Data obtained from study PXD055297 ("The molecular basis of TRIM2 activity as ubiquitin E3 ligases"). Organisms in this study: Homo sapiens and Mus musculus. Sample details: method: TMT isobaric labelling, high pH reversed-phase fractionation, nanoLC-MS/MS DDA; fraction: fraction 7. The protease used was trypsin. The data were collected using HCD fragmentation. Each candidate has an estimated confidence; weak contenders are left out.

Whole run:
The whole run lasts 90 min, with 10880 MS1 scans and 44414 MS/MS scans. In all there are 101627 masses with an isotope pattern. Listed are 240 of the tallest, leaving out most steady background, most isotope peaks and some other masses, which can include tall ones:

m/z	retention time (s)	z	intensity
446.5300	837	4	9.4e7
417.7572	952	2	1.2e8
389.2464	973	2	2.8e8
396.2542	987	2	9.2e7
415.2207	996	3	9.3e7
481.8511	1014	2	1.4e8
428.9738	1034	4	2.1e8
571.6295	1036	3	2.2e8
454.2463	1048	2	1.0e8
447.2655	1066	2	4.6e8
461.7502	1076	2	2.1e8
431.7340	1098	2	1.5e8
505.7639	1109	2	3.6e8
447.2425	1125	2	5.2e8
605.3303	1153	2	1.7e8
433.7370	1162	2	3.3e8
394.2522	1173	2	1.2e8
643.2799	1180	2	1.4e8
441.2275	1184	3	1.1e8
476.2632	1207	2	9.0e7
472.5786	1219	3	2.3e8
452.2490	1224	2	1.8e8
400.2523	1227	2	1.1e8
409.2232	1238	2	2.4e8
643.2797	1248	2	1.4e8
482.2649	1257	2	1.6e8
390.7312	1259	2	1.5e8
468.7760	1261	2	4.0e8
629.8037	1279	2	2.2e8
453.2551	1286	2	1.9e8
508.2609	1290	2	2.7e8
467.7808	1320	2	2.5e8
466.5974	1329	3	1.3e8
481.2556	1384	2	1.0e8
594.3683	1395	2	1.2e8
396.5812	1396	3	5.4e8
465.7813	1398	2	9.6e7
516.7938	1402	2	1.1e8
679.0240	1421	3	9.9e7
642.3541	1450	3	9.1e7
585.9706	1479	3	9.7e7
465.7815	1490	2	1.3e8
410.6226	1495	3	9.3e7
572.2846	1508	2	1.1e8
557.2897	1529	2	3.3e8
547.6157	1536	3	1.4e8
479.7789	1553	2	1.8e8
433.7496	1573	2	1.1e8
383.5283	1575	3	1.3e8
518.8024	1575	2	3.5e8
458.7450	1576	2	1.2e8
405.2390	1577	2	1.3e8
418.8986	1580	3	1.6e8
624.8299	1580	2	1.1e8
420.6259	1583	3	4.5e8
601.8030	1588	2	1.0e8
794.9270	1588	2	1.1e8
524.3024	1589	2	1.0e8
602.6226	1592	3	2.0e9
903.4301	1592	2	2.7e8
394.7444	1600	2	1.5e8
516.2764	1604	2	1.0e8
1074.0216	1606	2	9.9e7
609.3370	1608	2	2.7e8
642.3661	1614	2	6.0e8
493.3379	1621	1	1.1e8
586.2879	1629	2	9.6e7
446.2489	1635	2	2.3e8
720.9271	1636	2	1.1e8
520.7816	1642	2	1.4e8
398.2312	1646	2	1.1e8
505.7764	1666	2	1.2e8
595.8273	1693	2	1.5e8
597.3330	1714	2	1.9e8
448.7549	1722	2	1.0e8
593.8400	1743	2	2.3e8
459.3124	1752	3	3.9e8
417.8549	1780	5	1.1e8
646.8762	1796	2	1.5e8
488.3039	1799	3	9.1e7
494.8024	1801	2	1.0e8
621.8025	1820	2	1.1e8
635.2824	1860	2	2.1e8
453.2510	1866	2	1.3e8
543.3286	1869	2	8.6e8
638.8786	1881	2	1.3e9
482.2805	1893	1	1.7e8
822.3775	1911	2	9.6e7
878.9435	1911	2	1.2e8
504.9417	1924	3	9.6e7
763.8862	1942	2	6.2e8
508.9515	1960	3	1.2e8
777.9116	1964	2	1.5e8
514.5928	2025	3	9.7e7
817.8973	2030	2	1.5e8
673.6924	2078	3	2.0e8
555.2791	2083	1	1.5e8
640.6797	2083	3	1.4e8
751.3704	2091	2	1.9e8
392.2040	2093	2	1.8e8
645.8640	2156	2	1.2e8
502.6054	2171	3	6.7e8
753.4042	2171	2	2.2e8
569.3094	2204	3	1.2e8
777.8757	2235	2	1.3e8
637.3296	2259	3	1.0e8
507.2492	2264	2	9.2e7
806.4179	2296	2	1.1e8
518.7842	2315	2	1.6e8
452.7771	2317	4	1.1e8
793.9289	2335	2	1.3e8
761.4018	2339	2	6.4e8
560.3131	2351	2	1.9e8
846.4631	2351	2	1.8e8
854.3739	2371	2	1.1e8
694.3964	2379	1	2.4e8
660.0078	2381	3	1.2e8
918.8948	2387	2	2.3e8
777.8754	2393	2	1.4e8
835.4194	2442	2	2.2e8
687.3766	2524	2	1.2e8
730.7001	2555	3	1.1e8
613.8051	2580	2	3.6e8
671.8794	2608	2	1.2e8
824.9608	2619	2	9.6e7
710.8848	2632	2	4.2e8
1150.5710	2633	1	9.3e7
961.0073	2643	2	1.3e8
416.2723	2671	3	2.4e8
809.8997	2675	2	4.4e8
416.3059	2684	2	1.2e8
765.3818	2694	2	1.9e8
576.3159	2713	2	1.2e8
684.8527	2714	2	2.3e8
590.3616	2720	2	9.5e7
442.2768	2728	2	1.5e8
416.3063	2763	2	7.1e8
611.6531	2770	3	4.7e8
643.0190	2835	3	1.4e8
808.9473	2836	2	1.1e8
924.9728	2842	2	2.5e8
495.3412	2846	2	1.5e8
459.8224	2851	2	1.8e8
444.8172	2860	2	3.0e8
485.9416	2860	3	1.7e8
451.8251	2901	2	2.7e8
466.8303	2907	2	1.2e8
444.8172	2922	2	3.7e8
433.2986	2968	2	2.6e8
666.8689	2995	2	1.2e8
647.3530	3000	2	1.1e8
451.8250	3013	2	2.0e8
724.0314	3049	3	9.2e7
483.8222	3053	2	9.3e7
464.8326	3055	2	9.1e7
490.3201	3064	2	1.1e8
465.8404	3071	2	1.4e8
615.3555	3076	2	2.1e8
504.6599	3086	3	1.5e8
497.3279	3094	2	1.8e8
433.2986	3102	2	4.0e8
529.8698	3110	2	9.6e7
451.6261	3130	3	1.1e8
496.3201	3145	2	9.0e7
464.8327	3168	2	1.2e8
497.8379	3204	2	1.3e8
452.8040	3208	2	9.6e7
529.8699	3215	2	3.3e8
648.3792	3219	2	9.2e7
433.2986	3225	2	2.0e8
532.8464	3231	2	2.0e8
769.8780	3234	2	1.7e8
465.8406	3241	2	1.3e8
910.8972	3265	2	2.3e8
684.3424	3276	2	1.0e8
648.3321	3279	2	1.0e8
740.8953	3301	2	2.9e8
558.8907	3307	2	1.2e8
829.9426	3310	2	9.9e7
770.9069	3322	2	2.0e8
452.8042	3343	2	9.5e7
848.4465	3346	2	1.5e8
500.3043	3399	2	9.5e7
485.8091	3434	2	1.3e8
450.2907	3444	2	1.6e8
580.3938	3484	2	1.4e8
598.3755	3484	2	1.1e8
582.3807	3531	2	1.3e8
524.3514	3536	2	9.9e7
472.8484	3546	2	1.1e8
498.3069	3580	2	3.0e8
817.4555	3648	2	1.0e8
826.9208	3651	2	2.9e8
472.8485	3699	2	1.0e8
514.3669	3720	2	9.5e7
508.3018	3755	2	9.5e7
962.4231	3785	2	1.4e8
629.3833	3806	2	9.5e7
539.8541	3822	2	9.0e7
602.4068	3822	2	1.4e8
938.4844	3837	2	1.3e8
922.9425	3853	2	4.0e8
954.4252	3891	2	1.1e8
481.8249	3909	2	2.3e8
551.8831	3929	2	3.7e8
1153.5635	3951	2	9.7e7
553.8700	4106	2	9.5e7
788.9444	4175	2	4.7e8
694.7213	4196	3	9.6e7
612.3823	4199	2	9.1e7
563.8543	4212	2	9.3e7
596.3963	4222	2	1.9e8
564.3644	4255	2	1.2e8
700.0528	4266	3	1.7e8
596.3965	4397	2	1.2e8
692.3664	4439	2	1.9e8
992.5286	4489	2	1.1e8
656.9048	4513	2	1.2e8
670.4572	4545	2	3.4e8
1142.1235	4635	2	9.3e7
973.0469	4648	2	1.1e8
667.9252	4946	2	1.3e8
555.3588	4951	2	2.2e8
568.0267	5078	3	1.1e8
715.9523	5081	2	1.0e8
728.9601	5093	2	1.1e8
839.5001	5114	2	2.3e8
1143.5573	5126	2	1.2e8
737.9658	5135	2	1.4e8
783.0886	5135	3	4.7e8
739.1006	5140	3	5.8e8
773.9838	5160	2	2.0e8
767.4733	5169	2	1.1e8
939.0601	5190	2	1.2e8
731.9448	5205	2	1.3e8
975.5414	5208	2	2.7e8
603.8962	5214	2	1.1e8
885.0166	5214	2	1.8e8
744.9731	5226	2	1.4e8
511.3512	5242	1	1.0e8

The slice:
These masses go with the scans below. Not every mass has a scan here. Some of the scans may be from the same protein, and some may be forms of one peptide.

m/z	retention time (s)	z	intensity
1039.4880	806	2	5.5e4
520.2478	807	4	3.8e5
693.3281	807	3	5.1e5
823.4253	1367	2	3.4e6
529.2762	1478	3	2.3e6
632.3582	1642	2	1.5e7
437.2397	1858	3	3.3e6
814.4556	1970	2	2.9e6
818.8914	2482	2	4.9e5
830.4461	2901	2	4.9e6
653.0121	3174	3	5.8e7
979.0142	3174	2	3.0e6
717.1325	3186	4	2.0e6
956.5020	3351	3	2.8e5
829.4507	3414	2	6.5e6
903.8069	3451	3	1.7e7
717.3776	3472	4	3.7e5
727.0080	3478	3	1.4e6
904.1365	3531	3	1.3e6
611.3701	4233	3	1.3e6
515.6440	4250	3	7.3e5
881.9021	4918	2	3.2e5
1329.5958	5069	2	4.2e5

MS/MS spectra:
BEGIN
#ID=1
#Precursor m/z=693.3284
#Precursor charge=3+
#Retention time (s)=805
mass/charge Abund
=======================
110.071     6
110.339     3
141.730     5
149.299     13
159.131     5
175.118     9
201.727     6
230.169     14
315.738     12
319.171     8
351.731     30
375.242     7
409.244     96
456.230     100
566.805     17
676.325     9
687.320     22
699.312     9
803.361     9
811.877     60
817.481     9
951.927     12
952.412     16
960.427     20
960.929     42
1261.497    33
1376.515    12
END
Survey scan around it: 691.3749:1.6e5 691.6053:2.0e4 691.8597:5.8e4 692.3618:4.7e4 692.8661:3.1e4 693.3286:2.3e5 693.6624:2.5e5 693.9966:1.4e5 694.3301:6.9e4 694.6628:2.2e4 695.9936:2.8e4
What each peak is: y4+ 456.23, b3++ 409.24, b12++ 811.88, y13+ 1261.50, b2++ 351.73, precursor-H2O+++ 687.32, b8++ 566.81, whole tag 230.17, y14+ 1376.52, b3+ 817.48, y6+ 699.31, b12-NH3++ 803.36, y1+ 175.12, y3+ 319.17, imm H 110.07
ID: [+229.1629]-K[+229.1629]DDGGGGSSC[+57.0215]QDHSGR
ID confidence: probable, 90%
Not ruled out: none
Source protein: G patch domain-containing protein 8 (Gpatch8, A2A6A1)

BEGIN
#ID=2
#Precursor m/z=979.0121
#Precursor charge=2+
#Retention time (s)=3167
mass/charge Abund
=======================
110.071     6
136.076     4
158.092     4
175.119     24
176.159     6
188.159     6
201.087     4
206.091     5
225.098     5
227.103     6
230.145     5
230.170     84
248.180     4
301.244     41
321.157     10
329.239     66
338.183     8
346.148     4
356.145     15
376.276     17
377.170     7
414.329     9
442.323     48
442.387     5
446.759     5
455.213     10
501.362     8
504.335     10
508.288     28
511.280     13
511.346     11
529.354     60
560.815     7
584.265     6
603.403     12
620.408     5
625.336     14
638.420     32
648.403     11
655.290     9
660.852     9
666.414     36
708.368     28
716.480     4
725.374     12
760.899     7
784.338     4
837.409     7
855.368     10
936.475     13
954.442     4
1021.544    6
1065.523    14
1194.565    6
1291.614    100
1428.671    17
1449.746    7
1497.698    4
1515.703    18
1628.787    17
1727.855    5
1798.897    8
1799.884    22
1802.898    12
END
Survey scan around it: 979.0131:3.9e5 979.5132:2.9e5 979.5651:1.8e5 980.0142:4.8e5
What each peak is: y11+ 1291.61, whole tag 230.17, b1+ 329.24, b3+ 529.35, b2+ 442.32, a1+ 301.24, b4+ 666.41, a4+ 638.42, y4+ 508.29, y6+ 708.37, y1+ 175.12, y13+ 1515.70, y12+ 1428.67, y14+ 1628.79, int. PEE 356.15, b9++ 625.34, y9+ 1065.52, b7++ 511.28, y8+ 936.48, b11++ 725.37, b4-H2O+ 648.40, b3-H2O+ 511.35, y2-NH3+ 321.16, int. PEEV 455.21, a2+ 414.33, b10++ 660.85, int. PEEVEA 655.29, y2+ 338.18, a3+ 501.36, b11+ 1449.75, b8++ 560.82, y7+ 837.41, b12++ 760.90, imm H 110.07, b7+ 1021.54, y10+ 1194.57, int. PE 227.10, int. SH 225.10, y1-NH3+ 158.09, y13-H2O+ 1497.70, int. EA 201.09, imm Y 136.08
ID: [+229.1629]-VLSHPEEVEAEAVYR
ID confidence: secure, 99%
Not ruled out: none
Source protein: Dihydropyrimidinase-related protein 4 (Dpysl4, O35098)

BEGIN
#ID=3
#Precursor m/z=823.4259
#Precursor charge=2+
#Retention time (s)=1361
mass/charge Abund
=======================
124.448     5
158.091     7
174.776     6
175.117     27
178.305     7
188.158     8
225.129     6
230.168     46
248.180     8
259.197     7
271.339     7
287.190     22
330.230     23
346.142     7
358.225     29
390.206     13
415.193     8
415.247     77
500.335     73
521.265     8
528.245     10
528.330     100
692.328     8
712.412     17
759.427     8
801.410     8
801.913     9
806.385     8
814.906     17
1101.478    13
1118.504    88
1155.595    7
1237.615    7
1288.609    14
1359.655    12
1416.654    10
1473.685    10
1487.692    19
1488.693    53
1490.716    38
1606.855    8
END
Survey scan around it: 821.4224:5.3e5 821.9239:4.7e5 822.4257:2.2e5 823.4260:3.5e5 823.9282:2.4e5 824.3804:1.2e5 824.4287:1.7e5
What each peak is: b4+ 528.33, y11+ 1118.50, b3+ 415.25, a4+ 500.34, whole tag 230.17, b2+ 358.23, y1+ 175.12, a2+ 330.23, b1+ 287.19, precursor-NH3++ 814.91, b6+ 712.41, y13+ 1288.61, y11-NH3+ 1101.48, y4+ 390.21, y14+ 1359.66, y7+ 692.33, b10+ 1155.60, a1+ 259.20, y1-NH3+ 158.09
ID: [+229.1629]-GAGLPSQNSNTGTGR
ID confidence: secure, 99%
Not ruled out: none
Source protein: G patch domain-containing protein 8 (Gpatch8, A2A6A1)

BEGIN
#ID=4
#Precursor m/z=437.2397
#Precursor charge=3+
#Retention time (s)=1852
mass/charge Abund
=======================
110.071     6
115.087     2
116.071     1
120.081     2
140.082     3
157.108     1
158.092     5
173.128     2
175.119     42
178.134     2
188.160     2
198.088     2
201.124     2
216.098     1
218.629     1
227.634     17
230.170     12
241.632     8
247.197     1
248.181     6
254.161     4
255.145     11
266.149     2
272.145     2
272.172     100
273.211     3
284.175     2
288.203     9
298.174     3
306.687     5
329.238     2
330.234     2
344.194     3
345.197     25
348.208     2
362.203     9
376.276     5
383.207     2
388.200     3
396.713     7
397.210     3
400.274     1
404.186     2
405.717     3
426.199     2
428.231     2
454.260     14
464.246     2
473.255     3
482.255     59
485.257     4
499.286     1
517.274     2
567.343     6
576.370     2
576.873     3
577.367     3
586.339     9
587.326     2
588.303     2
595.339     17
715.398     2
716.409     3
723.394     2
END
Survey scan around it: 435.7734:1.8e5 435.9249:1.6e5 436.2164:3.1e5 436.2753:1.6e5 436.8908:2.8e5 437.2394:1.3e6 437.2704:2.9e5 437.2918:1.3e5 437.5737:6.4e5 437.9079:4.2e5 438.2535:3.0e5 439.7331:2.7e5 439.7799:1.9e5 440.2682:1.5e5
What each peak is: y2+ 272.17, b2+ 482.26, y1+ 175.12, b1+ 345.20, b3+ 595.34, a2+ 454.26, whole tag 230.17, y2-NH3+ 255.15, b4++ 362.20, b2++ 241.63, b5-H2O++ 396.71, a3+ 567.34, imm H 110.07, y1-NH3+ 158.09, y2-H2O+ 254.16, b3++ 298.17, b5++ 405.72, int. SL-CO 173.13, int. QS-H2O 198.09, b2-H2O+ 464.25, b4+ 723.39, int. SL 201.12, int. QS 216.10, y1-H2O+ 157.11
ID: [+229.1629]-DHLQSLDPR
ID confidence: secure, 99%
Not ruled out: none
Source protein: G patch domain-containing protein 8 (Gpatch8, A2A6A1)

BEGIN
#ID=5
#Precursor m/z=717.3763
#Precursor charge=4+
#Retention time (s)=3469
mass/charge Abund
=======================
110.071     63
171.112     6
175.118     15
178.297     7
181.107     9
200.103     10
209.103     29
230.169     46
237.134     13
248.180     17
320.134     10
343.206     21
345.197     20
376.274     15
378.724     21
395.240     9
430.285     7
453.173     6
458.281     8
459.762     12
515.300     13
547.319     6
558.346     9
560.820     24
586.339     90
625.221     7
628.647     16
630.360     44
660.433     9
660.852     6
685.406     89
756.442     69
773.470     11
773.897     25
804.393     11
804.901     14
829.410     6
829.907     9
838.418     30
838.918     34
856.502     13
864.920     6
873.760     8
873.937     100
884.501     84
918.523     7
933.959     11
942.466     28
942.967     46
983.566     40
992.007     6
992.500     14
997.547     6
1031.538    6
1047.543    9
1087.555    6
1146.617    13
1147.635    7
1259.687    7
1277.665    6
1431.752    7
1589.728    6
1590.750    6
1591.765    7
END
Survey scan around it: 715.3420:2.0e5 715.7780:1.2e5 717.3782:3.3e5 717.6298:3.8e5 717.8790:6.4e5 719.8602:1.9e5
What each peak is: y13++ 873.94, b4+ 586.34, b5+ 685.41, b7+ 884.50, b6+ 756.44, imm H 110.07, whole tag 230.17, y14++ isotope 942.97, y8++ 630.36, b8+ 983.57, y12++ isotope 838.92, y12++ 838.42, int. HA 209.10, y14++ 942.47, y11++ 773.90, b9++ 560.82, b1+ 345.20, y14+++ 628.65, y1+ 175.12, y15++ isotope 992.50, b14++ isotope 804.90, b3+ 515.30, y7+ 1146.62, a7+ 856.50, int. VH 237.13, y5++ 459.76, b14++ 804.39, y14-NH3++ 933.96, int. AQ 200.10, y4++ 395.24, a4+ 558.35, y12-NH3++ 829.91, int. HA-CO 181.11, y3+ 660.43, b2+ 458.28, a2+ 430.29, y10+ 1431.75, y5+ 918.52, b14-NH3+ isotope 1591.77, y15++ 992.01, b14-NH3+ 1590.75, int. HAEN[+0.9840] 453.17, b11++ 660.85, int. LG 171.11, y12-H2O++ 829.41, y13-H2O++ 864.92
ID: [+229.1629]-DLGAVAQVHAEN[+0.9840]GDIVEEEQK[+229.1629]R
ID confidence: secure, 98%
Not ruled out: none
Source protein: Dihydropyrimidinase-related protein 4 (Dpysl4, O35098)

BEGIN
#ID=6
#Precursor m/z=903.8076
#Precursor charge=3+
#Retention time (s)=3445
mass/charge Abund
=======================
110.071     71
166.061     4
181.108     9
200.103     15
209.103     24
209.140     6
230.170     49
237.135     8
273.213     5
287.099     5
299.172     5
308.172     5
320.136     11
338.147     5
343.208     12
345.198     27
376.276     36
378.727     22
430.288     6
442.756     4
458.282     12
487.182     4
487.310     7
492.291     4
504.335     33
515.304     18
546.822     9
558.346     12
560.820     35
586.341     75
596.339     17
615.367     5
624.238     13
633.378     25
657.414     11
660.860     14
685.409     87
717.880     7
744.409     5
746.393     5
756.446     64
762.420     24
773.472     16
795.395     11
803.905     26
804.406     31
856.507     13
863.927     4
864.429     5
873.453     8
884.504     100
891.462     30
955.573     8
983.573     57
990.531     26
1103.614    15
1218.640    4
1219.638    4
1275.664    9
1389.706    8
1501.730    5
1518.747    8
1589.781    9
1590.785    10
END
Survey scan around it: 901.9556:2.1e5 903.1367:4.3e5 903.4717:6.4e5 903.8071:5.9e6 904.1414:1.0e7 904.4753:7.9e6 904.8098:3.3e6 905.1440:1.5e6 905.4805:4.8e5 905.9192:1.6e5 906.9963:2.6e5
Relative to scan 5, the neutral mass is about 157.08 Da lighter. Recurring here: that scan's b3+, b4+, b5+, b6+, b7+, b8+, b9++ and b11++. Shifted by that mass, divided by the ion's charge: that scan's y13++ to 795.40 (y12++ here), y14++ to 863.93 (y13++ here).
What each peak is: b7+ 884.50, b5+ 685.41, b4+ 586.34, imm H 110.07, b6+ 756.45, b8+ 983.57, whole tag 230.17, y1+ 376.28, b9++ 560.82, y2+ 504.34, b14++ isotope 804.41, y5+ 891.46, b1+ 345.20, y6+ 990.53, b14++ 803.91, y3+ 633.38, y4+ 762.42, int. HA 209.10, b3+ 515.30, b10++ 596.34, y7+ 1103.61, int. AQ 200.10, b11++ 660.86, a7+ 856.51, b2+ 458.28, a4+ 558.35, y12++ 795.40, a5+ 657.41, int. HAE-H2O 320.14, y12+ isotope 1590.79, y12+ 1589.78, y9+ 1275.66, int. HA-CO 181.11, y11+ 1518.75, y10+ 1389.71, y5-H2O+ 873.45, int. VH 237.14, a8+ 955.57, a3+ 487.31, b12++ 717.88, int. VH-CO 209.14, a2+ 430.29, int. HAE 338.15, b13++ 746.39, y13++ isotope 864.43, int. VAQ 299.17, int. NGD 287.10, y4-H2O+ 744.41, int. VHA 308.17, y11-NH3+ 1501.73, y3-H2O+ 615.37, y13++ 863.93, y8+ isotope 1219.64, y8+ 1218.64
ID: [+229.1629]-DLGAVAQVHAENGDIVEEEQK[+229.1629]
ID confidence: secure, 99%
Not ruled out: none
Source protein: Dihydropyrimidinase-related protein 4 (Dpysl4, O35098)

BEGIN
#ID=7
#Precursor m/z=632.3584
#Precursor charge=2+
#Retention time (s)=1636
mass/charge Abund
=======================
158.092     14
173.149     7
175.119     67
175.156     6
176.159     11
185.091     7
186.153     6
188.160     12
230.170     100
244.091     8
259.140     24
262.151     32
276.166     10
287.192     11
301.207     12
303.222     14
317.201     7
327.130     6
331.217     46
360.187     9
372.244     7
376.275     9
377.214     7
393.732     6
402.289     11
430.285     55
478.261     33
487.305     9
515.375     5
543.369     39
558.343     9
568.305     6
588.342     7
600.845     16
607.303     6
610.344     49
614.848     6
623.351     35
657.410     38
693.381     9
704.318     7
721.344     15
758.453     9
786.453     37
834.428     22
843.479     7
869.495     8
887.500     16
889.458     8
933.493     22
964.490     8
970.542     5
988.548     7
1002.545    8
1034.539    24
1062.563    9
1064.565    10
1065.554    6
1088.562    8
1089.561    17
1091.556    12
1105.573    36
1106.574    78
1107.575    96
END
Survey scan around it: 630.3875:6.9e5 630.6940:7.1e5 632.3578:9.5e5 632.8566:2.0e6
What each peak is: whole tag 230.17, y1+ 175.12, b2+ 430.29, b1+ 331.22, b3+ 543.37, b4+ 657.41, b5+ 786.45, precursor-H2O++ 623.35, y4+ 478.26, y2-NH3+ 259.14, y8+ 933.49, y7+ 834.43, b6+ 887.50, y6+ 721.34, a1+ 303.22, y1-NH3+ 158.09, a2+ 402.29, y2+ 276.17, y3-NH3+ 360.19, a5+ 758.45, b6-H2O+ 869.50, int. NE 244.09, y3+ 377.21, b7+ 988.55, y6-NH3+ 704.32, y5+ 607.30, b7-H2O+ 970.54, a3+ 515.38
ID: [+229.1629]-TVINETTTR
ID confidence: secure, 99%
Not ruled out: none
Source protein: Structural maintenance of chromosomes protein 4 (Smc4, Q8CG47)

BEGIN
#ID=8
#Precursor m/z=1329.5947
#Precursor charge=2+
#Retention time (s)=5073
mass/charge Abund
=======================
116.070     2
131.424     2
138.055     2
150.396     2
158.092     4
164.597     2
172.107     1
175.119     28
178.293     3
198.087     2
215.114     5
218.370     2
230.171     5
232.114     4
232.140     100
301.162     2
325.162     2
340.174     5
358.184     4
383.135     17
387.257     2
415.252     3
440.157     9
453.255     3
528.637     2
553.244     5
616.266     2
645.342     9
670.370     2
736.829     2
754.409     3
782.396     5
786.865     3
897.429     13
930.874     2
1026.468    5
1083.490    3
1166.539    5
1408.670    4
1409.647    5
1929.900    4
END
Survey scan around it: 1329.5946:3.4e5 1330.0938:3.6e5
What each peak is: y2+ 232.14, y1+ 175.12, y3+ 383.14, b6+ 897.43, y4+ 440.16, b4+ 645.34, y5+ 553.24, b5+ 782.40, y2-NH3+ 215.11, b7+ 1026.47, whole tag 230.17, y1-NH3+ 158.09, b2+ 415.25, a5+ 754.41, b8+ 1083.49, a2+ 387.26, b11++ 736.83
ID: [+229.1629]-GQTEHDEGM[+15.9949]LEYLEDIIGC[+47.9847]GR
ID confidence: probable, 90%
Not ruled out: none
Source protein: Structural maintenance of chromosomes protein 4 (Smc4, Q8CG47)

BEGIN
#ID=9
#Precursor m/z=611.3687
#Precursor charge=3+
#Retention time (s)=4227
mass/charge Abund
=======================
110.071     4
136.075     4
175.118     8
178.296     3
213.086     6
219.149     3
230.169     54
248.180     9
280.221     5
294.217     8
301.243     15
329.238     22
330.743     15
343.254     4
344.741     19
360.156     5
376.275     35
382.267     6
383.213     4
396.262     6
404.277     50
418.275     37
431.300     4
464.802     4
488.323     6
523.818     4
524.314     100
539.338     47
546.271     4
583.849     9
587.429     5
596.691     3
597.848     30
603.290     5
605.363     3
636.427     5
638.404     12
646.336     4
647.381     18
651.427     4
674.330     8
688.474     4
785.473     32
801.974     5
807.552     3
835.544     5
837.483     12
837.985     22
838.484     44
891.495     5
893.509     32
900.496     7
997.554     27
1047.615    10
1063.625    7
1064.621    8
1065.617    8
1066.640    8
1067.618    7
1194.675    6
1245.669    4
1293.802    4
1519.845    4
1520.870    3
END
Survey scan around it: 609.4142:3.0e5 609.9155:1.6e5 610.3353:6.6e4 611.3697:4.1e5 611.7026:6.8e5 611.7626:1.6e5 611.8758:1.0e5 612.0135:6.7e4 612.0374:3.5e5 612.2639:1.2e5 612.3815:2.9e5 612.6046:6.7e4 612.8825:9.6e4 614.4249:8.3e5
What each peak is: b5++ 524.31, whole tag 230.17, y2+ 539.34, b3++ 418.28, y1+ 376.28, y4+ 785.47, b6++ 597.85, y6+ 997.55, b2++ 344.74, b7++ 647.38, y3+ 638.40, b5+ 1047.62, b1++ 294.22, y5+ 900.50, int. PD 213.09, b3+ 835.54, int. FPD 360.16, b1+ 587.43, y8+ 1245.67, imm Y 136.08, b2+ 688.47, precursor-H2O+++ 605.36, a3+ 807.55
ID: [+229.1629]-K[+229.1629]TFPDFVYK[+229.1629]
ID confidence: secure, 99%
Not ruled out: none
Source protein: Dihydropyrimidinase-related protein 4 (Dpysl4, O35098)

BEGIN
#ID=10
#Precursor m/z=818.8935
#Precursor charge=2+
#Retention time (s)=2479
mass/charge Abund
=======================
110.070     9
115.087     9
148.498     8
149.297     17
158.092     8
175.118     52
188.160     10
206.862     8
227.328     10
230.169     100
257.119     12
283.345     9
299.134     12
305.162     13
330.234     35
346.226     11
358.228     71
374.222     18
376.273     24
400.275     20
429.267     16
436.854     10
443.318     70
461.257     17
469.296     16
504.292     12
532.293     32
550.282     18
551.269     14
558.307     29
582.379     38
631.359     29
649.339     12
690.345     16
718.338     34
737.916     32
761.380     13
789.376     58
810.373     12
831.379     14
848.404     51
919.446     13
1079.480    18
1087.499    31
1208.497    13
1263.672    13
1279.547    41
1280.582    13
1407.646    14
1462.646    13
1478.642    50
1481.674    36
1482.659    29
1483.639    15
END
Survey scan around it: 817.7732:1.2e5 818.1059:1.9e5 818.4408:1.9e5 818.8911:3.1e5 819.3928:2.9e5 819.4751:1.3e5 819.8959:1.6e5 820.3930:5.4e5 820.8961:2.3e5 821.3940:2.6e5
What each peak is: whole tag 230.17, b1+ 358.23, b5+ 789.38, y1+ 175.12, y8+ 848.40, y12+ 1279.55, a1+ 330.23, b4+ 718.34, b9+ 1087.50, b3+ 558.31, y10+ 1079.48, y4+ 550.28, a4+ 690.35, b2+ 429.27, y8-NH3+ 831.38, y2-NH3+ 305.16, a5+ 761.38, b12+ 1462.65, y9+ 919.45, y11+ 1208.50, precursor-NH3++ 810.37, int. PGSG 299.13, y1-NH3+ 158.09
ID: [+229.1629]-QAEC[+57.0215]APGSGPMFR
ID confidence: secure, 99%
Not ruled out: none
Source protein: G patch domain-containing protein 8 (Gpatch8, A2A6A1)

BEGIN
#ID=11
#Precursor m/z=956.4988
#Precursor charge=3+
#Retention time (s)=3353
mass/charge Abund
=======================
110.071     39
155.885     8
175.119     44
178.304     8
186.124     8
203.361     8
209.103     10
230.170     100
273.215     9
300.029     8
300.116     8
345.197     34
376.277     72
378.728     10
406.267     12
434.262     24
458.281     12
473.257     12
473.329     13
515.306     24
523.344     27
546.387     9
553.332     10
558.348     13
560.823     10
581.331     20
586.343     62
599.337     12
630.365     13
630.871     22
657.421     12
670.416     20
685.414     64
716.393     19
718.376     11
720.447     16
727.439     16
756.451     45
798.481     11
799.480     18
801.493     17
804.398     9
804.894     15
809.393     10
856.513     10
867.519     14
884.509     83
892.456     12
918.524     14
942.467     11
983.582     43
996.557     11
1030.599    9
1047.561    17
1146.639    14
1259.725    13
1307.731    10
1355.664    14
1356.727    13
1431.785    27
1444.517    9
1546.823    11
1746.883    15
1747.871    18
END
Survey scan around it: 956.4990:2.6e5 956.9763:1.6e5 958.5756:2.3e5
What each peak is: whole tag 230.17, b7+ 884.51, b5+ 685.41, b4+ 586.34, b6+ 756.45, y1+ 175.12, b8+ 983.58, imm H 110.07, b1+ 345.20, y10+ 1431.79, b3+ 515.31, y8++ isotope 630.87, y10++ 716.39, y6+ 1047.56, b14++ isotope 804.89, y13+ 1746.88, y7+ 1146.64, y5+ 918.52, a4+ 558.35, y8+ 1259.73, y9-H2O+ 1356.73, y8++ 630.37, b2+ 458.28, a5+ 657.42, y14++ 942.47, b12++ 718.38, b9++ 560.82, int. HA 209.10, a7+ 856.51, b14++ 804.40
ID: [+229.1629]-DLGAVAQVHAEN[+0.9840]GDIVEEEQK[+229.1629]R isolated at M+1
ID confidence: probable, 90%
Not ruled out: none
Source protein: Dihydropyrimidinase-related protein 4 (Dpysl4, O35098)

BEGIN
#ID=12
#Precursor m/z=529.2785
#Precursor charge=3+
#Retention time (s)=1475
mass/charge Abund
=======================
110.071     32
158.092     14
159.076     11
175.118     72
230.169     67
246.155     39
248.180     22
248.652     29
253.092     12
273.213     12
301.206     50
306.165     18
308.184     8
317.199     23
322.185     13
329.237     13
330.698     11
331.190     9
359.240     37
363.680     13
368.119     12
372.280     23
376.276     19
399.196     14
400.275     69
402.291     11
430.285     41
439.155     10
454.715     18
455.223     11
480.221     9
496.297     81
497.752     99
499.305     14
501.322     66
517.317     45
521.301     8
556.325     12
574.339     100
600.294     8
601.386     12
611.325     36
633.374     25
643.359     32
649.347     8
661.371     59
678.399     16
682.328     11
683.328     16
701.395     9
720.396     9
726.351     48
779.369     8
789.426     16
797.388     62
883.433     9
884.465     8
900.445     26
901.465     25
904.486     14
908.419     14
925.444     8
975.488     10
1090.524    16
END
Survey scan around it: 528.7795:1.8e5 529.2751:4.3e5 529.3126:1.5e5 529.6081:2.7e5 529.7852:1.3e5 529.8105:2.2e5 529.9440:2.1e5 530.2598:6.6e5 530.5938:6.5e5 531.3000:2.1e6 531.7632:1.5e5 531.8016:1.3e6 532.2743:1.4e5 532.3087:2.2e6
What each peak is: b4+ 574.34, y4+ 496.30, y1+ 175.12, whole tag 230.17, y7+ 797.39, b5+ 661.37, y6+ 726.35, b3+ 517.32, b2+ 430.29, y2+ 246.16, y3+ 359.24, y5+ 611.33, b5-H2O+ 643.36, imm H 110.07, y4++ 248.65, a5+ 633.37, b1+ 317.20, y8-NH3++ 454.72, y5++ 306.17, b9+ 1090.52, b6+ 789.43, b3-H2O+ 499.31, y1-NH3+ 158.09, y8-NH3+ 908.42, y7++ 399.20, y6++ 363.68, int. HIA 322.19, b4-H2O+ 556.33, int. DDH 368.12, int. DH 253.09, a2+ 402.29, int. ADDH 439.16, b8+ 975.49, y7-H2O+ 779.37, y8+ 925.44
ID: [+229.1629]-SLSGSQADDHIAR
ID confidence: probable, 90%
Not ruled out: none
Source protein: Dihydropyrimidinase-related protein 4 (Dpysl4, O35098)

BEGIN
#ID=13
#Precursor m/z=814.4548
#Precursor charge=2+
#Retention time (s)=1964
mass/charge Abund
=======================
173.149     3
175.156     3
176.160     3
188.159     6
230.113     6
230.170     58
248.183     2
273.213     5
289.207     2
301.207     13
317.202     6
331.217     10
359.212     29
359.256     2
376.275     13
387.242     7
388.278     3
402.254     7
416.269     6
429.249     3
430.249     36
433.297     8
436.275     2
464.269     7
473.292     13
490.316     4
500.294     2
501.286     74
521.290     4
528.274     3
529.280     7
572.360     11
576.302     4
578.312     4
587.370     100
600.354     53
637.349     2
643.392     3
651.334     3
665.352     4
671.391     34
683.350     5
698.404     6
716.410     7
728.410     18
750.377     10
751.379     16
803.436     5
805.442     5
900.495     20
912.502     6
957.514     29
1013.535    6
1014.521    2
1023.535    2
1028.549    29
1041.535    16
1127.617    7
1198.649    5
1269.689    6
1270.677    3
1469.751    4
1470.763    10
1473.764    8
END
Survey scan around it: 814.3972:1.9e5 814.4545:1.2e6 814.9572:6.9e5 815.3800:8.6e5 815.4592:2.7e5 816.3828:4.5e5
What each peak is: y4+ 587.37, b3+ 501.29, whole tag 230.17, b4+ 600.35, b2+ 430.25, b5+ 671.39, b1+ 359.21, y9+ 1028.55, y8+ 957.51, y7+ 900.50, b6+ 728.41, b9+ 1041.54, a3+ 473.29, y1+ 376.28, a4+ 572.36, a1+ 331.22, y2+ 433.30, a2+ 402.25, y10+ 1127.62, y5+ 716.41, y2-NH3+ 416.27, a9+ 1013.54, y5-H2O+ 698.40, y12+ 1269.69, b8+ 912.50, precursor-H2O++ 805.44, y11+ 1198.65, y6+ 803.44, y3+ 490.32, a5+ 643.39, b9-H2O+ 1023.54
ID: [+229.1629]-EAAVAGPSEPGGK[+229.1629]
ID confidence: secure, 99%
Not ruled out: none
Source protein: G patch domain-containing protein 8 (Gpatch8, A2A6A1)

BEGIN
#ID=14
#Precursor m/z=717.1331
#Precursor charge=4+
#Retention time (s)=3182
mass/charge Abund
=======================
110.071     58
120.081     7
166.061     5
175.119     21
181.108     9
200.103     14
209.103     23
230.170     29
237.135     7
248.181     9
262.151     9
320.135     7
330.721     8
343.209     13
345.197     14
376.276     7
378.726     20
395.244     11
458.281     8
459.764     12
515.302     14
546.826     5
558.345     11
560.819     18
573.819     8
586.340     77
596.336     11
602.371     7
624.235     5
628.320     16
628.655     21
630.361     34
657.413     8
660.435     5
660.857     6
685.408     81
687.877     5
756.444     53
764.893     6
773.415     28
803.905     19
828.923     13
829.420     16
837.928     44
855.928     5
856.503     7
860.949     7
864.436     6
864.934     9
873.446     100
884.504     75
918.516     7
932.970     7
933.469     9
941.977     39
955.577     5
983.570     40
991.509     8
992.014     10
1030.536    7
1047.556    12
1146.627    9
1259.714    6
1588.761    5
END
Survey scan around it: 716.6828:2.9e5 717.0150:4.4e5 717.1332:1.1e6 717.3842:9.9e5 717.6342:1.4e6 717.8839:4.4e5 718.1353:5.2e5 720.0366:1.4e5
Compared with scan 5, the neutral mass is about 0.97 Da lighter. The peaks in common include scan 5's b11++, y1+, y3+, y4++, y5+, y5++, y7+ and y8++. Shifted by that mass, divided by the ion's charge: that scan's b14++ to 803.91, y12++ to 837.93, y13++ to 873.45, y14++ to 941.98, y14+++ to 628.32.
What each peak is: y13++ 873.45, b5+ 685.41, b4+ 586.34, b7+ 884.50, imm H 110.07, b6+ 756.44, y12++ 837.93, b8+ 983.57, y14++ 941.98, y8++ 630.36, whole tag 230.17, int. HA 209.10, y14+++ isotope 628.66, y1+ 175.12, b14++ 803.91, b9++ 560.82, y12-NH3++ 829.42, y14+++ 628.32, b3+ 515.30, b1+ 345.20, int. AQ 200.10, y12-H2O++ 828.92, y5++ 459.76, y6+ 1047.56, y4++ 395.24, a4+ 558.35, b10++ 596.34, y15++ isotope 992.01, y7+ 1146.63, int. HA-CO 181.11, y13-NH3++ 864.93, y14-NH3++ 933.47, a5+ 657.41, b2+ 458.28, y7++ 573.82, y3++ 330.72, y15++ 991.51, int. VH 237.14, y5+ 918.52, a7+ 856.50, y6-NH3+ 1030.54, y14-H2O++ 932.97, b11++ 660.86, y8+ 1259.71, y13-H2O++ 864.44, y11-NH3++ 764.89, a8+ 955.58, y3+ 660.44, y9++ 687.88
ID: [+229.1629]-DLGAVAQVHAENGDIVEEEQK[+229.1629]R
ID confidence: secure, 99%
Not ruled out: none
Source protein: Dihydropyrimidinase-related protein 4 (Dpysl4, O35098)

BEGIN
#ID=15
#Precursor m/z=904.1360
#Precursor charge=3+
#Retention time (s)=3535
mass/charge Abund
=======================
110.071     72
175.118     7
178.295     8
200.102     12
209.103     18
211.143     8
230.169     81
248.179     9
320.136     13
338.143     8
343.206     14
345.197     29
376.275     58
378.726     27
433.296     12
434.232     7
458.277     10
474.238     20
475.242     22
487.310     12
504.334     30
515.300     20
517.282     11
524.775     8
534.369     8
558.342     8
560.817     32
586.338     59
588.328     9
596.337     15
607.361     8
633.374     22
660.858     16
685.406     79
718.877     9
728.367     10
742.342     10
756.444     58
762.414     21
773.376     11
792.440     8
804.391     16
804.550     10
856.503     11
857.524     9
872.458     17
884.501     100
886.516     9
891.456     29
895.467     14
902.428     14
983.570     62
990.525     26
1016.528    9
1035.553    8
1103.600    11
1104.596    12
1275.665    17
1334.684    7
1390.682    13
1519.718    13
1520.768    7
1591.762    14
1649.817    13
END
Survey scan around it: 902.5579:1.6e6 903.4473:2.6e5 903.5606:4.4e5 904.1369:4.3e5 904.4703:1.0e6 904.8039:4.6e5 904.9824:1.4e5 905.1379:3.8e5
Compared with scan 6, the neutral mass is about 0.99 Da heavier. Recurring here: that scan's y1+, y2+, y3+, y4+, y5+, y6+, y7+ and y9+. Shifted by that mass, divided by the ion's charge: scan 6's b14++ to 804.39, y10+ to 1390.68, y11+ to 1519.72.
What each peak is: b7+ 884.50, whole tag 230.17, b5+ 685.41, imm H 110.07, b8+ 983.57, b4+ 586.34, y1+ 376.28, b6+ 756.44, b9++ 560.82, y2+ 504.33, y5+ 891.46, b1+ 345.20, y6+ 990.53, y3+ 633.37, y4+ 762.41, b3+ 515.30, int. HA 209.10, y9+ 1275.67, b14++ 804.39, b11++ 660.86, b10++ 596.34, y10+ 1390.68, int. HAE-H2O 320.14, y11+ 1519.72, y7+ isotope 1104.60, a3+ 487.31, int. AQ 200.10, y7+ 1103.60, a7+ 856.50, b2+ 458.28, a4+ 558.34, int. HAE 338.14
ID: [+229.1629]-DLGAVAQVHAEN[+0.9840]GDIVEEEQK[+229.1629]
ID confidence: secure, 99%
Not ruled out: none
Source protein: Dihydropyrimidinase-related protein 4 (Dpysl4, O35098)

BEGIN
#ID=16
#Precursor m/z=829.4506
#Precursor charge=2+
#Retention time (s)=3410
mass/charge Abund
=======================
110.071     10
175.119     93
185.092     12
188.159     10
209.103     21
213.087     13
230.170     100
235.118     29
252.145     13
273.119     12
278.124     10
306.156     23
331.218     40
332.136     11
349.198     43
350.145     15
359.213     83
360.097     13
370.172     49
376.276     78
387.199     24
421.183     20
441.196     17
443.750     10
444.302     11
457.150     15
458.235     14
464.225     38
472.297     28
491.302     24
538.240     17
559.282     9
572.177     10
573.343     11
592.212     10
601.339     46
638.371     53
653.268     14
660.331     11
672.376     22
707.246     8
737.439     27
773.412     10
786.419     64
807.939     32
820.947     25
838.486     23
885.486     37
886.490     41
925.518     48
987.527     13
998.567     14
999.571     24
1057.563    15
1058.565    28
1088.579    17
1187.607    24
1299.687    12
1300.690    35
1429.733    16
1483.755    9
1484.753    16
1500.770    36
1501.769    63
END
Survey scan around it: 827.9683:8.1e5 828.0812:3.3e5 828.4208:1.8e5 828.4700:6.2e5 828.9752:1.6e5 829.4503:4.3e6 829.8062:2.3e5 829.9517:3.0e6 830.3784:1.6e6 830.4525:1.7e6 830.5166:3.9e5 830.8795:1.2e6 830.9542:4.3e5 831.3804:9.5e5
What each peak is: whole tag 230.17, y1+ 175.12, b1+ 359.21, b5+ 786.42, y3-NH3+ 370.17, b3+ 601.34, b6+ isotope 886.49, a1+ 331.22, b6+ 885.49, b2+ 472.30, y3+ 387.20, b4+ 672.38, y10+ 1057.56, b7+ 998.57, y4+ 458.24, y2-NH3+ 273.12, y12+ 1299.69, a2+ 444.30, y6+ 660.33, a3+ 573.34, y7+ 773.41, y5+ 559.28
ID: [+229.1629]-ELEANVLTTAPDR
ID confidence: secure, 99%
Not ruled out: none
Source protein: Structural maintenance of chromosomes protein 4 (Smc4, Q8CG47)

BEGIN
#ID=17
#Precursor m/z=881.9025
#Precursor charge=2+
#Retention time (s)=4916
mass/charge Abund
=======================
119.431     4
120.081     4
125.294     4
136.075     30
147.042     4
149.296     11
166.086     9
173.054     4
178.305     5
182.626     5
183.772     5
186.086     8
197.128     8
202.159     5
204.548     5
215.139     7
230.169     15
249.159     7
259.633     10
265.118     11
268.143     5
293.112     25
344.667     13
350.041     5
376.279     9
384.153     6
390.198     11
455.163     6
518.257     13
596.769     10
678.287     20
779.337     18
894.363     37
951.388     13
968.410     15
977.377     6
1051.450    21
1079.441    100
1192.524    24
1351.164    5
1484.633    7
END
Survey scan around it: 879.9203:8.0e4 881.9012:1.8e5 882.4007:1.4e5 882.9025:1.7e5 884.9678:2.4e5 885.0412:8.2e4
What each peak is: b7+ 1079.44, b5+ 894.36, imm Y 136.08, int. YE 293.11, b8+ 1192.52, a7+ 1051.45, b3+ 678.29, b4+ 779.34, whole tag 230.17, b6+ 951.39, b2+ 518.26, b1+ 390.20, int. YE-CO 265.12, y1+ 166.09, int. GQ 186.09, b10+ 1484.63, imm F 120.08, int. DG 173.05
ID: [+229.1629]-C[+57.0215]QC[+57.0215]TDGQIYEIF
ID confidence: secure, 99%
Not ruled out: none
Source protein: Dihydropyrimidinase-related protein 4 (Dpysl4, O35098)

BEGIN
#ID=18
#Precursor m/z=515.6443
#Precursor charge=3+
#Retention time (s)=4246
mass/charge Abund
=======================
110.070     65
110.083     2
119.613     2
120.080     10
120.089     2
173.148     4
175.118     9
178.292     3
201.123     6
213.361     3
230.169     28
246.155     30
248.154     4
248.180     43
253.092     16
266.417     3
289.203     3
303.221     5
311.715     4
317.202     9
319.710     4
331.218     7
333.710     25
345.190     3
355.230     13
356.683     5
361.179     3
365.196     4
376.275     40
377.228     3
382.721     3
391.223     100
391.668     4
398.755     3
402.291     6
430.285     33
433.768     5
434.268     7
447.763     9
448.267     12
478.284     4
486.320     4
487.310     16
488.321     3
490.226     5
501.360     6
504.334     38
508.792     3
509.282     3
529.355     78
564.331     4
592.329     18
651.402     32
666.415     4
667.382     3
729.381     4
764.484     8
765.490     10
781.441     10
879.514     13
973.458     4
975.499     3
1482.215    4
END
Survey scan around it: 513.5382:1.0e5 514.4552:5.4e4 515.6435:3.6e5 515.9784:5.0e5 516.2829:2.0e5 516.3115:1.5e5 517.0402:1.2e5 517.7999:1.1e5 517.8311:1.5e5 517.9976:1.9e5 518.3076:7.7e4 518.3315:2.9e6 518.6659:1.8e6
What each peak is: b5++ 391.22, b3+ 529.36, imm H 110.07, y1+ 376.28, y2+ 504.33, b2+ 430.29, y3+ 651.40, whole tag 230.17, b4++ 333.71, y2-NH3+ 487.31, int. HD 253.09, y5+ 879.51, b5+ 781.44, imm F 120.08, b1+ 317.20, b6++ 447.76, y4+ 764.48, a3+ 501.36, a2+ 402.29, y2-H2O+ 486.32, b4+ 666.42, a1+ 289.20, y6++ 508.79
ID: [+229.1629]-SLVHDLFQK[+229.1629]
ID confidence: secure, 99%
Not ruled out: none
Source protein: Structural maintenance of chromosomes protein 4 (Smc4, Q8CG47)

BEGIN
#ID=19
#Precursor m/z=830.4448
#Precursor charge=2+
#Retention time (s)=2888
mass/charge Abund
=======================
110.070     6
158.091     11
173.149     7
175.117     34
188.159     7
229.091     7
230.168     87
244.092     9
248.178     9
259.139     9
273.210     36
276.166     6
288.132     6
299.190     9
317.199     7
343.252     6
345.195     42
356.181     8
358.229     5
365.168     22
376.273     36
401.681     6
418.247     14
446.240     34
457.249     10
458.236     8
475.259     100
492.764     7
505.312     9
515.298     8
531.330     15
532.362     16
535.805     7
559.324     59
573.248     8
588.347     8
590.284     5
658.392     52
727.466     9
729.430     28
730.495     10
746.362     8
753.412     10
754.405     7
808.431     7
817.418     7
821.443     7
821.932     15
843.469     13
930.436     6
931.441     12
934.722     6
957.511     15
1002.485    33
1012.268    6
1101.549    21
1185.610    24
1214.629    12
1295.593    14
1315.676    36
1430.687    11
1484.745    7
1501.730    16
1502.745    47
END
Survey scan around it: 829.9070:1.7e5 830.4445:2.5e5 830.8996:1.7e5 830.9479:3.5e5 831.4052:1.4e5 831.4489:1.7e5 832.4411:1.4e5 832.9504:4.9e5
What each peak is: y4+ 475.26, whole tag 230.17, b3+ 559.32, b4+ 658.39, b1+ 345.20, y12+ 1315.68, b2+ 446.24, y1+ 175.12, y9+ 1002.49, b5+ 729.43, b9+ 1185.61, y10+ 1101.55, precursor-NH3++ 821.93, b7+ 957.51, a3+ 531.33, a2+ 418.25, b6+ 843.47, y11+ 1214.63, y8+ 931.44, y1-NH3+ 158.09, y4-H2O+ 457.25, int. DQ 244.09, y2-NH3+ 259.14, y4-NH3+ 458.24, y5-NH3+ 573.25, precursor-H2O++ 821.44, a1+ 317.20, int. NN 229.09, y7+ 817.42, y2+ 276.17, y5+ 590.28
ID: [+229.1629]-DTLVANNLDQATR
ID confidence: secure, 99%
Not ruled out: none
Source protein: Structural maintenance of chromosomes protein 4 (Smc4, Q8CG47)

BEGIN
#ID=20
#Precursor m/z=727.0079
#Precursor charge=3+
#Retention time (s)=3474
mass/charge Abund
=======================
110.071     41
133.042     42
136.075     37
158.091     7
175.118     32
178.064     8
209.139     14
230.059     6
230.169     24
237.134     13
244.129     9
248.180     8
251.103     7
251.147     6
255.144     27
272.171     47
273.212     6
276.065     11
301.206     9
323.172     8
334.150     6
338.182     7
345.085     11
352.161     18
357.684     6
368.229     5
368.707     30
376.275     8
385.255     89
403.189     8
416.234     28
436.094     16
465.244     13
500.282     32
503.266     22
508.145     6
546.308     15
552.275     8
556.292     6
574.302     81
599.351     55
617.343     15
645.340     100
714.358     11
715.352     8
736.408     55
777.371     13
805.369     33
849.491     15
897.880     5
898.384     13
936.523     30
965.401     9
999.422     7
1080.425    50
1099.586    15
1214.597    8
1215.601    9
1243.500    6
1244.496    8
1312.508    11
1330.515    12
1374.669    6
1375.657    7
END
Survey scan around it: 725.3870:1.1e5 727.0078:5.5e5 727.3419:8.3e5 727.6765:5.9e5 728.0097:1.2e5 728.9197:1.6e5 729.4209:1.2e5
What each peak is: b5+ 645.34, y3+ 385.26, b4+ 574.30, y5+ 599.35, y6+ 736.41, b8+ 1080.43, y2+ 272.17, imm C(cam) 133.04, imm H 110.07, imm Y 136.08, b6+ 805.37, y1+ 175.12, y4+ 500.28, y6++ 368.71, y8+ 936.52, b2+ 416.23, y2-NH3+ 255.14, whole tag 230.17, b3+ 503.27, int. HVD 352.16, int. C[+57.0215]C[+57.0215]D 436.09, y9+ 1099.59, y7+ 849.49, a5+ 617.34, a4+ 546.31, int. HV-CO 209.14, int. LHVD 465.24, a6+ 777.37, int. HV 237.13, b10+ 1330.52, b10-H2O+ 1312.51, int. C[+57.0215]D 276.07, b1+ 301.21, b7+ 965.40, b9+ isotope 1244.50, int. YS 251.10, int. SLH 338.18, y1-NH3+ 158.09, b4-H2O+ 556.29, b9+ 1243.50, a1+ 273.21, b14++ 897.88, y3-NH3+ 368.23
ID: [+229.1629]-ADSAAC[+57.0215]C[+57.0215]DYSLHVDIPR
ID confidence: secure, 99%
Not ruled out: none
Source protein: Dihydropyrimidinase-related protein 4 (Dpysl4, O35098)

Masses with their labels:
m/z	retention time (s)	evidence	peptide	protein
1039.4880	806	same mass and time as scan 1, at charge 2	[+229.1629]-K[+229.1629]DDGGGGSSC[+57.0215]QDHSGR	Gpatch8
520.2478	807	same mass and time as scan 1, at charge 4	[+229.1629]-K[+229.1629]DDGGGGSSC[+57.0215]QDHSGR	Gpatch8
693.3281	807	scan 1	[+229.1629]-K[+229.1629]DDGGGGSSC[+57.0215]QDHSGR	Gpatch8
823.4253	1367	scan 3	[+229.1629]-GAGLPSQNSNTGTGR	Gpatch8
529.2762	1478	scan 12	[+229.1629]-SLSGSQADDHIAR	Dpysl4
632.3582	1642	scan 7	[+229.1629]-TVINETTTR	Smc4
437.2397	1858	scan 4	[+229.1629]-DHLQSLDPR	Gpatch8
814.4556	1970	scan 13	[+229.1629]-EAAVAGPSEPGGK[+229.1629]	Gpatch8
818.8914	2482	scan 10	[+229.1629]-QAEC[+57.0215]APGSGPMFR	Gpatch8
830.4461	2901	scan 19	[+229.1629]-DTLVANNLDQATR	Smc4
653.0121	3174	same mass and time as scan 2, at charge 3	[+229.1629]-VLSHPEEVEAEAVYR	Dpysl4
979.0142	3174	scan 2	[+229.1629]-VLSHPEEVEAEAVYR	Dpysl4
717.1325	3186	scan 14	[+229.1629]-DLGAVAQVHAENGDIVEEEQK[+229.1629]R	Dpysl4
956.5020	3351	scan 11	[+229.1629]-DLGAVAQVHAEN[+0.9840]GDIVEEEQK[+229.1629]R isolated at M+1	Dpysl4
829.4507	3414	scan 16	[+229.1629]-ELEANVLTTAPDR	Smc4
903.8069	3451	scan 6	[+229.1629]-DLGAVAQVHAENGDIVEEEQK[+229.1629]	Dpysl4
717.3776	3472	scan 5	[+229.1629]-DLGAVAQVHAEN[+0.9840]GDIVEEEQK[+229.1629]R	Dpysl4
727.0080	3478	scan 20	[+229.1629]-ADSAAC[+57.0215]C[+57.0215]DYSLHVDIPR	Dpysl4
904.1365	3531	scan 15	[+229.1629]-DLGAVAQVHAEN[+0.9840]GDIVEEEQK[+229.1629]	Dpysl4
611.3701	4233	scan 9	[+229.1629]-K[+229.1629]TFPDFVYK[+229.1629]	Dpysl4
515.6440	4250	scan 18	[+229.1629]-SLVHDLFQK[+229.1629]	Smc4
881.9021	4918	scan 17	[+229.1629]-C[+57.0215]QC[+57.0215]TDGQIYEIF	Dpysl4
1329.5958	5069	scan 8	[+229.1629]-GQTEHDEGM[+15.9949]LEYLEDIIGC[+47.9847]GR	Smc4

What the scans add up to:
- Scans 1, 3, 4, 10 and 13: 5 peptides of G patch domain-containing protein 8 (Gpatch8, A2A6A1). These scans cover residues 205-217, 467-479, 597-605, 764-779 and 1064-1078 of its 1505 residues.
- Scans 2, 5, 6, 9, 11, 12, 14, 15, 17 and 20: 7 peptides of Dihydropyrimidinase-related protein 4 (Dpysl4, O35098). These scans cover residues 127-143, 174-185, 190-211, 224-238, 472-480 and 540-552 of its 572 residues.
- Scans 7, 8, 16, 18 and 19: 5 peptides of Structural maintenance of chromosomes protein 4 (Smc4, Q8CG47). These scans cover residues 240-260, 435-443, 572-580, 712-724 and 839-851 of its 1286 residues.